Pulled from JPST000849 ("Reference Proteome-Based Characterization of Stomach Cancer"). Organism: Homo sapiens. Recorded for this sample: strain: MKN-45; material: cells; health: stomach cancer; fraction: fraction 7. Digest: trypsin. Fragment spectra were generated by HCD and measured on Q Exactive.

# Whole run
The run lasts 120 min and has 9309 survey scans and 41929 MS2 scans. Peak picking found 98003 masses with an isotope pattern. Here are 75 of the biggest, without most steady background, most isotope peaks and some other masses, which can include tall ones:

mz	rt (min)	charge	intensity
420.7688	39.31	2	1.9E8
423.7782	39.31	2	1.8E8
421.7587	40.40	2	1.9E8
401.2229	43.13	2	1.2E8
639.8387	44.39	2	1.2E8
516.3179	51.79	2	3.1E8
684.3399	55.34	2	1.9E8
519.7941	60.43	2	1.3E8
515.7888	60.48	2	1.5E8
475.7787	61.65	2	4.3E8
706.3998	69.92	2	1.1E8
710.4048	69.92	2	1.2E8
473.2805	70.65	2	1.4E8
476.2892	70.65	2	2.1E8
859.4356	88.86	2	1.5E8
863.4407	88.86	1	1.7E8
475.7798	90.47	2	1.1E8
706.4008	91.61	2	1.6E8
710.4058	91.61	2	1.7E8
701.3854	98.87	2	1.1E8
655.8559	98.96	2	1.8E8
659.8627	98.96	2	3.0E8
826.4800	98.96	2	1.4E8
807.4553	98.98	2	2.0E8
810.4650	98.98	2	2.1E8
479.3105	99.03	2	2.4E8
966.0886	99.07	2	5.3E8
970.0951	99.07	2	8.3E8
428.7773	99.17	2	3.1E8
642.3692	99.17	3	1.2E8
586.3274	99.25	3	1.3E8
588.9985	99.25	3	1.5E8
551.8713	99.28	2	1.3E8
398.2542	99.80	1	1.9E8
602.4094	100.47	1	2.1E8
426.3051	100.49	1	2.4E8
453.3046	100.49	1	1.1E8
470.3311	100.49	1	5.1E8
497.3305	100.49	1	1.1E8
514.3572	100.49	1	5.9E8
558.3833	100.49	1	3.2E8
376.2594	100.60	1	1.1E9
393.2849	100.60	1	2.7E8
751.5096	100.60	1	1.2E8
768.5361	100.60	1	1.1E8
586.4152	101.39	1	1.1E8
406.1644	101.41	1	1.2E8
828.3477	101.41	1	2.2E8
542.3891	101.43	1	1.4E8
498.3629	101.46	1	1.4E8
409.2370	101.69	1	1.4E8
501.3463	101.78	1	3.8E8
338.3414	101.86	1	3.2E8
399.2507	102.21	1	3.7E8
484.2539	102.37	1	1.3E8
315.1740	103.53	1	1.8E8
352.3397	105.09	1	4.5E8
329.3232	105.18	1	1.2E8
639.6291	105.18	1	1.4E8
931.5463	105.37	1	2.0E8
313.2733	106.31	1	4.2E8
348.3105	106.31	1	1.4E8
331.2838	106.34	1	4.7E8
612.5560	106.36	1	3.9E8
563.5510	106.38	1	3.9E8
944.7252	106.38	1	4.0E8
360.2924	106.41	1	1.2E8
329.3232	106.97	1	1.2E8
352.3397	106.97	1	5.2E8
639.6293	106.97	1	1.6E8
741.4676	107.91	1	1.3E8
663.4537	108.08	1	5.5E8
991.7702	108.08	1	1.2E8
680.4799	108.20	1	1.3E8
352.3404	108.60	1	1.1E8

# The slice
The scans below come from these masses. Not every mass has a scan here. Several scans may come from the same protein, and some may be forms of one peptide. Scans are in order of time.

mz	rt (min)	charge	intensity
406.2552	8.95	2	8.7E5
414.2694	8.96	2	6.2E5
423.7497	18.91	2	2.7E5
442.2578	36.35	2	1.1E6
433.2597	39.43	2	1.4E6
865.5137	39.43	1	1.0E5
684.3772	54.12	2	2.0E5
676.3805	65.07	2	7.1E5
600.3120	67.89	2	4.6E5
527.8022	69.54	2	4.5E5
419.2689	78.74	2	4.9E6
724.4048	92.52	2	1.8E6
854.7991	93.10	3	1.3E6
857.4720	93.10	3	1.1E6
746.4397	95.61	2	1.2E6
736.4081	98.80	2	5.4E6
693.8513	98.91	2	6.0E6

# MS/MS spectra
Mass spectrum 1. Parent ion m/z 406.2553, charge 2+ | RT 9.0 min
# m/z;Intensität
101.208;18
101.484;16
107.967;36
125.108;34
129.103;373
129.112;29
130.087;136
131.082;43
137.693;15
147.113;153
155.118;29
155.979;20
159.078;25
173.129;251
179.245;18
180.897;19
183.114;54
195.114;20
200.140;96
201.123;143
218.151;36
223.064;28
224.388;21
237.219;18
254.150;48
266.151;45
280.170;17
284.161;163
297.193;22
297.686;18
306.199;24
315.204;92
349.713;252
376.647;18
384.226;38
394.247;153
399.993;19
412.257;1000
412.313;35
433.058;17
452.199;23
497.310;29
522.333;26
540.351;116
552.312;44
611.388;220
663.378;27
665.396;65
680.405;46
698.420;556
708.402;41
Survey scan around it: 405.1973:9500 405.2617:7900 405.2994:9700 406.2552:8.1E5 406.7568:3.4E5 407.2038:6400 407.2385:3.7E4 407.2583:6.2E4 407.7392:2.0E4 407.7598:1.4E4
Fragment ions: 147.113 -> y1, 218.151 -> y2, 315.204 -> y3, 412.257 -> y4, 540.351 -> y5, 611.388 -> y6, 306.199 -> y6^2, 698.420 -> y7, 349.713 -> y7^2, 201.123 -> b2, 497.310 -> b5, 297.686 -> b6^2, 665.396 -> b7, 129.103 -> y1-H2O, 130.087 -> y1-NH3, 200.140 -> y2-H2O, 297.193 -> y3-H2O, 394.247 -> y4-H2O, 680.405 -> y7-H2O, 183.114 -> b2-H2O, 254.150 -> b3-H2O, 173.129 -> a2, 131.082 -> int. SA-CO, 159.078 -> int. SA, 195.114 -> int. PP, 266.151 -> int. PPA, 384.226 -> int. SAKP
Top candidate: LSAKPPAK, high, 99%

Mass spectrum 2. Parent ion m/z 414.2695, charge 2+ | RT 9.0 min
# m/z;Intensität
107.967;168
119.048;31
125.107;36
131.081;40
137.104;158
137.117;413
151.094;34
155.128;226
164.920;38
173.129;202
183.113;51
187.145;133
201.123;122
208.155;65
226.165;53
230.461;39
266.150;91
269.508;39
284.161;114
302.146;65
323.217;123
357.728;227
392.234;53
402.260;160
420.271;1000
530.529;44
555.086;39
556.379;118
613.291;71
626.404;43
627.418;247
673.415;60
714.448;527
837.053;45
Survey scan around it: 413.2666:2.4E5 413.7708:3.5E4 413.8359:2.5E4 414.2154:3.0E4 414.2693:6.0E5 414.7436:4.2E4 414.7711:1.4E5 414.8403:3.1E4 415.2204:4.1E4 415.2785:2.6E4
Against scan 1, the neutral mass is about 16.03 Da heavier. The peaks in common include that scan's b2. Shifted by that mass, divided by the ion's charge: that scan's y5 to 556.379, y6 to 627.418, y7 to 714.448, y7^2 to 357.728.
Fragment ions: 155.128 -> y1, 226.165 -> y2, 323.217 -> y3, 420.271 -> y4, 556.379 -> y5, 627.418 -> y6, 714.448 -> y7, 357.728 -> y7^2, 201.123 -> b2, 673.415 -> b7, 137.117 -> y1-H2O, 208.155 -> y2-H2O, 402.260 -> y4-H2O, 183.113 -> b2-H2O, 173.129 -> a2, 266.150 -> int. PPA
Top candidate: LSAK(+8)PPAK(+8), high, 99%

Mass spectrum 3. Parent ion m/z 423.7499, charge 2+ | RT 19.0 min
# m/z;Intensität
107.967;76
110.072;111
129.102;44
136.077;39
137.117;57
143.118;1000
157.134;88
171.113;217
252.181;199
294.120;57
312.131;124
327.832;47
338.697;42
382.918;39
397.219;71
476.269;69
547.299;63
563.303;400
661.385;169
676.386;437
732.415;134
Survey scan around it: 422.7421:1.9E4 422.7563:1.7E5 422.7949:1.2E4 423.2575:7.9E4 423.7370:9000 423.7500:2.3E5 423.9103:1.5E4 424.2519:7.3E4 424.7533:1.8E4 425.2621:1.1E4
Fragment ions: 252.181 -> y2, 476.269 -> y4, 563.303 -> y5, 676.386 -> y6, 338.697 -> y6^2, 171.113 -> b2, 137.117 -> y1-H2O, 143.118 -> a2, 294.120 -> int. SSH-H2O, 312.131 -> int. SSH, 110.072 -> H immonium
Top candidate: GILSSHPK(+8), high, 99%

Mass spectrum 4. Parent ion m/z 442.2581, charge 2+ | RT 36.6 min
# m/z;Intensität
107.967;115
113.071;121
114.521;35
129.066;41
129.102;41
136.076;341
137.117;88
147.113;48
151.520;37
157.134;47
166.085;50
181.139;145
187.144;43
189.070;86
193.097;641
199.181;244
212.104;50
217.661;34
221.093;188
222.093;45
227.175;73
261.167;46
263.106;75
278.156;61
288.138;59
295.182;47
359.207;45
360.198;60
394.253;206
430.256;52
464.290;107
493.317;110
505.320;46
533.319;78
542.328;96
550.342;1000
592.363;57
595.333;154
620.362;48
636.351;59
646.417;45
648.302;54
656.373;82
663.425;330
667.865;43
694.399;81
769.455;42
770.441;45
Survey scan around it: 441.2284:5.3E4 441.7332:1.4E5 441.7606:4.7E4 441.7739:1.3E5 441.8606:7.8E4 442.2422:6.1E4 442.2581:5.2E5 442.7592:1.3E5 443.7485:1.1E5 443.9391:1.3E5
Fragment ions: 181.139 -> y1, 295.182 -> y2, 394.253 -> y3, 493.317 -> y4, 550.342 -> y5, 663.425 -> y6, 221.093 -> b2, 278.156 -> y2-NH3, 533.319 -> y5-NH3, 193.097 -> a2, 136.076 -> Y immonium
Top candidate: GYIGVVNR(+6), high, 99%

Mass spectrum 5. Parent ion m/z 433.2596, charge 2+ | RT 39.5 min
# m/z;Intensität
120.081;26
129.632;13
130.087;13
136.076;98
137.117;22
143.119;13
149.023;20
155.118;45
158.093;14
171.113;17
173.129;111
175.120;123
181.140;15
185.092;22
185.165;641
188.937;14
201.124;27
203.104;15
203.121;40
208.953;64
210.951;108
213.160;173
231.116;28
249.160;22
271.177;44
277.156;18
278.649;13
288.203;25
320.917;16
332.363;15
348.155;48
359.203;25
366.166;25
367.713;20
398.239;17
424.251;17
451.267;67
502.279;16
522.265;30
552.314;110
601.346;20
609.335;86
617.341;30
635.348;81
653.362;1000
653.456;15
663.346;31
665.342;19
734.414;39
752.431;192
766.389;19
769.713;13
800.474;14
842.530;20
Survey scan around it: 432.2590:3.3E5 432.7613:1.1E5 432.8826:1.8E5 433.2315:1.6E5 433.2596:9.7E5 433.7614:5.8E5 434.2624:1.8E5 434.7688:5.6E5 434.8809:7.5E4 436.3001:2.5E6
Fragment ions: 175.120 -> y1, 288.203 -> y2, 451.267 -> y3, 552.314 -> y4, 653.362 -> y5, 752.431 -> y6, 213.160 -> b2, 158.093 -> y1-NH3, 271.177 -> y2-NH3, 635.348 -> y5-H2O, 734.414 -> y6-H2O, 367.713 -> y6-H2O^2, 185.165 -> a2, 173.129 -> int. VT-CO, 185.092 -> int. TT-H2O, 201.124 -> int. VT, 203.104 -> int. TT, 249.160 -> int. YI-CO, 277.156 -> int. YI, 348.155 -> int. TTY-H2O, 366.166 -> int. TTY, 136.076 -> Y immonium
Top candidate: IVTTYIR, high, 99%

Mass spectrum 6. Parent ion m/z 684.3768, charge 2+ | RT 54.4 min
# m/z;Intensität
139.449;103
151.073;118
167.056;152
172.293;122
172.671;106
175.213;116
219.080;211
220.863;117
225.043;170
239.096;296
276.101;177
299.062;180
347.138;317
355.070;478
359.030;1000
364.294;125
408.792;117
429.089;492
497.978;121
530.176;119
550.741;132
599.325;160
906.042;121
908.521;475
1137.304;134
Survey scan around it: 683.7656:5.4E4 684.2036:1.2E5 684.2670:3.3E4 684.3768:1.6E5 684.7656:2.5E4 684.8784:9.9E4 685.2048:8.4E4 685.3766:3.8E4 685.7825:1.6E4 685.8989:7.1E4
Fragment ions: 599.325 -> y6, 908.521 -> y9, 219.080 -> b2, 276.101 -> b3, 347.138 -> b4
Top candidate: M(ox)AGAIPLVTAGSQK(+8), fairly high, 90%

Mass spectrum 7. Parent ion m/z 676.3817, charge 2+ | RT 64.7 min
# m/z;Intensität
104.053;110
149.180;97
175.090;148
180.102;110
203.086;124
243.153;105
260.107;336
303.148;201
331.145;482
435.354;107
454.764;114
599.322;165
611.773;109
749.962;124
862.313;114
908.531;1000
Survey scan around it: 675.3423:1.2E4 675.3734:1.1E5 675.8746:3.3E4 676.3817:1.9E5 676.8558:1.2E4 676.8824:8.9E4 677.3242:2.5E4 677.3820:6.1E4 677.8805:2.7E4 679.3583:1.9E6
Relative to scan 6, this peptide measures about 15.99 Da lighter. The peaks in common include that scan's y6 and y9. Moved by the same mass: scan 6's b2 to 203.086, b3 to 260.107, b4 to 331.145.
Fragment ions: 599.322 -> y6, 908.531 -> y9, 454.764 -> y9^2, 203.086 -> b2, 260.107 -> b3, 331.145 -> b4, 175.090 -> a2, 303.148 -> a4, 104.053 -> M immonium
Top candidate: MAGAIPLVTAGSQK(+8), fairly high, 85%

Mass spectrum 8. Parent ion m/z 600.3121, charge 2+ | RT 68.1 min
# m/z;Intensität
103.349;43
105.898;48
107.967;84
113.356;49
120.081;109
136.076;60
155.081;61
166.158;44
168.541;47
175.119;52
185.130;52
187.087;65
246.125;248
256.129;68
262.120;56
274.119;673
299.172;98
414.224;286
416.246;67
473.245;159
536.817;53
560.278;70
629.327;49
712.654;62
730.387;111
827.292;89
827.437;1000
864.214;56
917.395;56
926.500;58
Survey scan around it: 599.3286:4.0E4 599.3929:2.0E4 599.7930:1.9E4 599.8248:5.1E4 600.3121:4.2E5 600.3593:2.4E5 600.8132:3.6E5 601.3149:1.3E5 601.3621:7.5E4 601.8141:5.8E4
Fragment ions: 175.119 -> y1, 473.245 -> y5, 560.278 -> y6, 730.387 -> y8, 827.437 -> y9, 414.224 -> y9^2, 926.500 -> y10, 274.119 -> b2, 246.125 -> a2, 155.081 -> int. PG
Top candidate: SWVPGLSPGGSR, high, 99%

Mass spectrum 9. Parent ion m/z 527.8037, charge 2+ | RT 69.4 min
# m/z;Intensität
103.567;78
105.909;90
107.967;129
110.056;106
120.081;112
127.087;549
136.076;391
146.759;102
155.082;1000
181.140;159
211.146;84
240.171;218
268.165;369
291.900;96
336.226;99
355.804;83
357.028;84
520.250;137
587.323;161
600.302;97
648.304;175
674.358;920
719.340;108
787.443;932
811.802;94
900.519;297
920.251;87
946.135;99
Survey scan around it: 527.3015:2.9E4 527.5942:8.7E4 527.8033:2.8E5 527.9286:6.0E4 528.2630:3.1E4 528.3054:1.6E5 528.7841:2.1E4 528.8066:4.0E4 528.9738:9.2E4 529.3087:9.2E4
Fragment ions: 181.140 -> y1, 587.323 -> y5, 674.358 -> y6, 787.443 -> y7, 900.519 -> y8, 155.082 -> b2, 268.165 -> b3, 127.087 -> a2, 240.171 -> a3, 211.146 -> int. PI, 120.081 -> F immonium
Top candidate: GPILSFASTR(+6), high, 99%

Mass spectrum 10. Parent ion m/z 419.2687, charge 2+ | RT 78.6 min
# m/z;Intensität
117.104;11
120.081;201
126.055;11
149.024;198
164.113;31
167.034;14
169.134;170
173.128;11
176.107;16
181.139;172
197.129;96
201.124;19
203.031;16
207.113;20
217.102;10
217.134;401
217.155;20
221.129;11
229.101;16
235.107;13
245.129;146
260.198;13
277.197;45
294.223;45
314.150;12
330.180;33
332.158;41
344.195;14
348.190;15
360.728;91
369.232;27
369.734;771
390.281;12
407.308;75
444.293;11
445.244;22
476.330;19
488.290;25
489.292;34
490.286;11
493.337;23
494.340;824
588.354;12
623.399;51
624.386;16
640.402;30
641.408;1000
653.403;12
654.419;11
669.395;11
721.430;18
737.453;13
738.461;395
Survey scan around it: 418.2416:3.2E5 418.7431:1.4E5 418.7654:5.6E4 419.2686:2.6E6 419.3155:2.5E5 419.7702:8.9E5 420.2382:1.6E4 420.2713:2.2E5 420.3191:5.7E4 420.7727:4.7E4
Fragment ions: 181.139 -> y1, 294.223 -> y2, 407.308 -> y3, 494.340 -> y4, 641.408 -> y5, 738.461 -> y6, 369.734 -> y6^2, 197.129 -> b2, 344.195 -> b3, 164.113 -> y1-NH3, 277.197 -> y2-NH3, 390.281 -> y3-NH3, 476.330 -> y4-H2O, 623.399 -> y5-H2O, 624.386 -> y5-NH3, 721.430 -> y6-NH3, 360.728 -> y6-H2O^2, 169.134 -> a2, 173.128 -> int. SL-CO, 201.124 -> int. SL, 207.113 -> int. FS-CO, 217.134 -> int. PF-CO, 235.107 -> int. FS, 245.129 -> int. PF, 314.150 -> int. PFS-H2O, 330.180 -> int. FSL-H2O, 332.158 -> int. PFS, 348.190 -> int. FSL, 445.244 -> int. PFSL, 120.081 -> F immonium
Top candidate: VPFSLLR(+6), high, 99%

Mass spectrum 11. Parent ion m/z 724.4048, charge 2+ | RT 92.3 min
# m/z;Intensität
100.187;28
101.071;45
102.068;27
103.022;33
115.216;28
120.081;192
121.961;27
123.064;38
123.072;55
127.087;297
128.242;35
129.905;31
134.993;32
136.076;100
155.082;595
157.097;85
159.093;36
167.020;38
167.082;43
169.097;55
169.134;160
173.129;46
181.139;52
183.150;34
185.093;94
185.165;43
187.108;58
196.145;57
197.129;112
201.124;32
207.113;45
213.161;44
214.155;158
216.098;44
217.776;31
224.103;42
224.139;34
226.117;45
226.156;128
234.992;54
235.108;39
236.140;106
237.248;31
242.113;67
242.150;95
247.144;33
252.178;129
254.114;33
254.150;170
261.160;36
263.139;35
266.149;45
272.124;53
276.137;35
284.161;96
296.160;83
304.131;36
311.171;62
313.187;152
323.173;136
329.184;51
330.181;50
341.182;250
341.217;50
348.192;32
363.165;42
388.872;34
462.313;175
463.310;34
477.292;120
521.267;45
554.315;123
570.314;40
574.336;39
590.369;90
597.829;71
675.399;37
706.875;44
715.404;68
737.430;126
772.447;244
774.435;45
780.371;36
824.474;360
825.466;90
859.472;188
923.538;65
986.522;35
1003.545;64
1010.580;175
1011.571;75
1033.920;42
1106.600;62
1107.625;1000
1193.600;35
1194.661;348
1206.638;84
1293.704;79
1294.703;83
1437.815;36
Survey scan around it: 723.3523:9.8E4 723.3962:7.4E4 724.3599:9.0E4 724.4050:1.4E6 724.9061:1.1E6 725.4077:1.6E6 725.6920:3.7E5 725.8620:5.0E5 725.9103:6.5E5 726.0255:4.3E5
Fragment ions: 181.139 -> y1, 252.178 -> y2, 462.313 -> y4, 590.369 -> y5, 737.430 -> y6, 824.474 -> y7, 923.538 -> y8, 1010.580 -> y9, 1107.625 -> y10, 554.315 -> y10^2, 1194.661 -> y11, 597.829 -> y11^2, 1293.704 -> y12, 155.082 -> b2, 254.150 -> b3, 341.182 -> b4, 236.140 -> b3-H2O, 323.173 -> b4-H2O, 127.087 -> a2, 226.156 -> a3, 313.187 -> a4, 715.404 -> precursor-H2O^2, 157.097 -> int. SP-CO, 167.082 -> int. SP-H2O, 169.097 -> int. VS-H2O, 169.134 -> int. PV-CO, 185.093 -> int. SP, 187.108 -> int. VS, 197.129 -> int. PV, 207.113 -> int. SF-CO, 226.117 -> int. QP, 235.108 -> int. SF, 254.114 -> int. SPS-H2O, 266.149 -> int. PVS-H2O, 272.124 -> int. SPS, 276.137 -> int. FQ, 284.161 -> int. PVS, 363.165 -> int. SFQ, 101.071 -> Q immonium, 120.081 -> F immonium, 1294.703 -> y12 M+1
Top candidate: GPVSPSVSFQPLAR(+6), high, 99%

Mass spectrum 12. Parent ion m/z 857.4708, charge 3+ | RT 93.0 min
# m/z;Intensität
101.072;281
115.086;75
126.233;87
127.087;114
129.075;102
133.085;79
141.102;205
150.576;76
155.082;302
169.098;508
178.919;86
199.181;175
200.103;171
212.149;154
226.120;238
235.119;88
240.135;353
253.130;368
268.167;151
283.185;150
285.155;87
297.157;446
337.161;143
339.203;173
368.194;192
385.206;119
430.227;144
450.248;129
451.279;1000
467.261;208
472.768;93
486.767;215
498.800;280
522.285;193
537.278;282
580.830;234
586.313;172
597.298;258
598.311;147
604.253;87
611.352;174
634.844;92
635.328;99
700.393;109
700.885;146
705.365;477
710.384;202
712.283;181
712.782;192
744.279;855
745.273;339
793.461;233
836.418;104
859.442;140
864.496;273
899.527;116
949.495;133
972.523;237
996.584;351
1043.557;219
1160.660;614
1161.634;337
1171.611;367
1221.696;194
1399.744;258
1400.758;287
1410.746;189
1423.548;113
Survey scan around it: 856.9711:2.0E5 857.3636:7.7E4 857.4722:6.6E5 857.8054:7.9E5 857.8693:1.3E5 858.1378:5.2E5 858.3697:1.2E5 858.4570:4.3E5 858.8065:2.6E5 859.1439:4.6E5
Fragment ions: 212.149 -> y2, 283.185 -> y3, 451.279 -> y5, 793.461 -> y9, 864.496 -> y10, 1160.660 -> y13, 580.830 -> y13^2, 700.393 -> y16^2, 200.103 -> b2, 337.161 -> b3, 450.248 -> b4, 537.278 -> b5, 705.365 -> b7, 859.442 -> b9, 430.227 -> b9^2, 972.523 -> b10, 486.767 -> b10^2, 1043.557 -> b11, 522.285 -> b11^2, 1171.611 -> b12, 586.313 -> b12^2, 634.844 -> b13^2, 1410.746 -> b15, 226.120 -> int. APG, 240.135 -> int. PAA, 268.167 -> int. PGL, 297.157 -> int. AQP, 339.203 -> int. APGL, 368.194 -> int. AQPA, 467.261 -> int. PGLAQ, 101.072 -> Q immonium
Top candidate: AQHLSPAPGLAQPAAPAQASAAIPAAGK(+8), high, 99%

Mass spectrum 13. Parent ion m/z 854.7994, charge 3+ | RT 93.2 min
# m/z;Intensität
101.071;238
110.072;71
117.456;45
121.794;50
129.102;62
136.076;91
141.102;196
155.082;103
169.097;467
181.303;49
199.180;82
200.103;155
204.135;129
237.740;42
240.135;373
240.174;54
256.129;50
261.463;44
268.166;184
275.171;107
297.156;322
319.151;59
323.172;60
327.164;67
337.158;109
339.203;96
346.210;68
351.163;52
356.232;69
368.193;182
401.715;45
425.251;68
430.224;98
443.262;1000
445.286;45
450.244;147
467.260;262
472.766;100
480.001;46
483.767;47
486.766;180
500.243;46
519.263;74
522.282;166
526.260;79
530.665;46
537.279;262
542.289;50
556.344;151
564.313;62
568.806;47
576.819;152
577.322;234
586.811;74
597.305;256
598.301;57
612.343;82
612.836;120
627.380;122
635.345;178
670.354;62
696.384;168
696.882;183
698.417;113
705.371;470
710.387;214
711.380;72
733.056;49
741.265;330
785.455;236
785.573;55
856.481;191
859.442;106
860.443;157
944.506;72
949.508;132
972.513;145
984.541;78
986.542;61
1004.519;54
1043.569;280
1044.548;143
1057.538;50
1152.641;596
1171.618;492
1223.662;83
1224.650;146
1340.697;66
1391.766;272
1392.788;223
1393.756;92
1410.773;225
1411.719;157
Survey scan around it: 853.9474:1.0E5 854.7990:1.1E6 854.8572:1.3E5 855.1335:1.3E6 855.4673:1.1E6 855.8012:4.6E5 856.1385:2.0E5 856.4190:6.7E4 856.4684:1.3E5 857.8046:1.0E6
Compared with scan 12, this peptide measures about 8.01 Da lighter. The peaks in common include that scan's b9, b9^2, b10, b10^2, b11, b11^2, b12 and b15. Shifted by that mass: that scan's y2 to 204.135, y3 to 275.171, y5 to 443.262, y9 to 785.455, y10 to 856.481.
Fragment ions: 204.135 -> y2, 275.171 -> y3, 346.210 -> y4, 443.262 -> y5, 556.344 -> y6, 627.380 -> y7, 698.417 -> y8, 785.455 -> y9, 856.481 -> y10, 984.541 -> y11, 1152.641 -> y13, 576.819 -> y13^2, 1223.662 -> y14, 612.343 -> y14^2, 1391.766 -> y16, 696.384 -> y16^2, 200.103 -> b2, 337.158 -> b3, 450.244 -> b4, 537.279 -> b5, 705.371 -> b7, 401.715 -> b8^2, 859.442 -> b9, 430.224 -> b9^2, 972.513 -> b10, 486.766 -> b10^2, 1043.569 -> b11, 522.282 -> b11^2, 1171.618 -> b12, 670.354 -> b14^2, 1410.773 -> b15, 129.102 -> y1-H2O, 483.767 -> y11-H2O^2, 319.151 -> b3-H2O, 519.263 -> b5-H2O, 696.882 -> b15-H2O^2, 141.102 -> int. PA-CO, 155.082 -> int. PG, 169.097 -> int. PA, 240.135 -> int. PAA, 256.129 -> int. SPA, 268.166 -> int. PGL, 297.156 -> int. AQP, 323.172 -> int. PAPG, 339.203 -> int. APGL, 368.193 -> int. AQPA, 467.260 -> int. PGLAQ, 526.260 -> int. PAQASA, 564.313 -> int. PGLAQP, 101.071 -> Q immonium, 110.072 -> H immonium
Top candidate: AQHLSPAPGLAQPAAPAQASAAIPAAGK, high, 99%

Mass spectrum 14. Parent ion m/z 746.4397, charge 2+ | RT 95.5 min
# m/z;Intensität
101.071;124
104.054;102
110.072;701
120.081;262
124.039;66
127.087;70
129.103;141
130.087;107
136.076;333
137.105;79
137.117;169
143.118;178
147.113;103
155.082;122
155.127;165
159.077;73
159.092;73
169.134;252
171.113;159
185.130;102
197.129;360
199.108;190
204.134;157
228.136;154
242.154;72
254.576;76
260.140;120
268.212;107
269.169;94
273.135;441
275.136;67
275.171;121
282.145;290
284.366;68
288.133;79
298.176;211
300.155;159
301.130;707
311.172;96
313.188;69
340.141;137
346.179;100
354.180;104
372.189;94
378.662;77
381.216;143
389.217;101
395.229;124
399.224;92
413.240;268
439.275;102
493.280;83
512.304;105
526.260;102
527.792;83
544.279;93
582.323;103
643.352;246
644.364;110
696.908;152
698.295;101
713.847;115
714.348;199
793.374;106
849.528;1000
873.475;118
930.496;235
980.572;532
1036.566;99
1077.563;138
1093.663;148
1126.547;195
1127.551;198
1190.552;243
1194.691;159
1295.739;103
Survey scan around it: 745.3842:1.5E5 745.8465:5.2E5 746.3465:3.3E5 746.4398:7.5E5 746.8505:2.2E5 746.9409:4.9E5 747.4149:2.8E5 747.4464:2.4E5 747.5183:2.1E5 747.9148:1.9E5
Fragment ions: 155.127 -> y1, 268.212 -> y2, 849.528 -> y8, 980.572 -> y9, 1093.663 -> y10, 1194.691 -> y11, 1295.739 -> y12, 696.908 -> y13^2, 197.129 -> b2, 298.176 -> b3, 399.224 -> b4, 512.304 -> b5, 643.352 -> b6, 137.117 -> y1-H2O, 381.216 -> b4-H2O, 1036.566 -> b10-H2O, 169.134 -> a2, 282.145 -> int. PTT-H2O, 300.155 -> int. PTT, 311.172 -> int. PVN, 346.179 -> int. TLM, 413.240 -> int. PTTL, 544.279 -> int. PTTLM, 582.323 -> int. PVNTVA, 104.054 -> M immonium
Top candidate: VPTTLMPVNTVALK(+8), high, 99%

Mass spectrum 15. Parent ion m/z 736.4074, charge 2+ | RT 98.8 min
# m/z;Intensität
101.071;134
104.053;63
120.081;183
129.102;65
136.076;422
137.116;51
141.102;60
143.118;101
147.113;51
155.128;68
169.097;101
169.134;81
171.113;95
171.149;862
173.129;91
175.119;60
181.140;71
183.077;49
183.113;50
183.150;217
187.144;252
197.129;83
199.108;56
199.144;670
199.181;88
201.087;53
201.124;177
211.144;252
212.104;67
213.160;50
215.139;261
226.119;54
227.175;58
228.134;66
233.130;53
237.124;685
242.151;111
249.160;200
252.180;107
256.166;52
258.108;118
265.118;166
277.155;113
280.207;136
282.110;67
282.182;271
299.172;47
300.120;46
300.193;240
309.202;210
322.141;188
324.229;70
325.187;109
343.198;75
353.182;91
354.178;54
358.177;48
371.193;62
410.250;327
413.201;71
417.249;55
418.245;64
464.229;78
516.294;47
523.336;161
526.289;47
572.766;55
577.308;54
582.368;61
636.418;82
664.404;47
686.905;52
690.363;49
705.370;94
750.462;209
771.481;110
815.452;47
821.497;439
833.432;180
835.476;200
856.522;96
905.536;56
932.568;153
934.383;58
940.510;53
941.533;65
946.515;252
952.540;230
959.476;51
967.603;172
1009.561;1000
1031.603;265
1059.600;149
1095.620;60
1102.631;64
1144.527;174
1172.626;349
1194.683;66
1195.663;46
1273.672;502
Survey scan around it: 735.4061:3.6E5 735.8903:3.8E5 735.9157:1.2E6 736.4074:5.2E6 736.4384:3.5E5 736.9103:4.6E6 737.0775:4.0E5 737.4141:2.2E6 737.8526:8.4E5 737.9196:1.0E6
Fragment ions: 155.128 -> y1, 252.180 -> y2, 309.202 -> y3, 410.250 -> y4, 523.336 -> y5, 636.418 -> y6, 750.462 -> y7, 821.497 -> y8, 952.540 -> y9, 1009.561 -> y10, 1172.626 -> y11, 1273.672 -> y12, 199.144 -> b2, 300.193 -> b3, 137.116 -> y1-H2O, 282.182 -> b3-H2O, 171.149 -> a2, 173.129 -> int. VT-CO, 183.113 -> int. VT-H2O, 187.144 -> int. LT-CO, 197.129 -> int. LT-H2O, 199.181 -> int. LL-CO, 201.124 -> int. VT, 215.139 -> int. LT, 227.175 -> int. LL, 228.134 -> int. NL, 237.124 -> int. TY-CO, 265.118 -> int. TY, 299.172 -> int. ANL, 322.141 -> int. TYG, 104.053 -> M immonium, 136.076 -> Y immonium
Top candidate: VVTYGMANLLTGPK(+8), high, 99%

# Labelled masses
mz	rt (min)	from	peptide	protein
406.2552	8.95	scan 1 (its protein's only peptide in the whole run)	LSAKPPAK	HMGN1 (rests on one peptide)
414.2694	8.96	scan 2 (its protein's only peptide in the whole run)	LSAK(+8)PPAK(+8)	HMGN1 (rests on one peptide)
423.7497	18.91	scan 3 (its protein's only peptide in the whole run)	GILSSHPK(+8)	OCIAD1 (rests on one peptide)
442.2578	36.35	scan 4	GYIGVVNR(+6)	DNM2 (or a close relative)
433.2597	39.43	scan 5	IVTTYIR	DNM2
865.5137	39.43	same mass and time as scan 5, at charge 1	IVTTYIR	DNM2
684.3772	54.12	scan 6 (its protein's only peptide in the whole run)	M(ox)AGAIPLVTAGSQK(+8)	TP53I3 (rests on one peptide)
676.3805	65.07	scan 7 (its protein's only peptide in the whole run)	MAGAIPLVTAGSQK(+8)	TP53I3 (rests on one peptide)
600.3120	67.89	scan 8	SWVPGLSPGGSR	NHSL3
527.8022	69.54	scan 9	GPILSFASTR(+6)	RFC5
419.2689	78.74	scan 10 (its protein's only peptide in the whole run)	VPFSLLR(+6)	HSPB1 (rests on one peptide)
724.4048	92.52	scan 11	GPVSPSVSFQPLAR(+6)	MAVS
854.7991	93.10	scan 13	AQHLSPAPGLAQPAAPAQASAAIPAAGK	SARG
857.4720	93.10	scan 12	AQHLSPAPGLAQPAAPAQASAAIPAAGK(+8)	SARG
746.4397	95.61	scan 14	VPTTLMPVNTVALK(+8)	MAVS
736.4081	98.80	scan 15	VVTYGMANLLTGPK(+8)	VAT1
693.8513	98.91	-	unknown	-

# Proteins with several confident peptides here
- Scans 4 and 5: 2 peptides of Dynamin-2 (DNM2, P50570). These scans cover residues 230-237 and 459-465 of its 870 residues. 1 of the peptides could also come from a close relative.
- Scans 11 and 14: 2 peptides of Mitochondrial antiviral-signaling protein (MAVS, Q7Z434). These scans cover residues 219-232 and 298-311 of its 540 residues.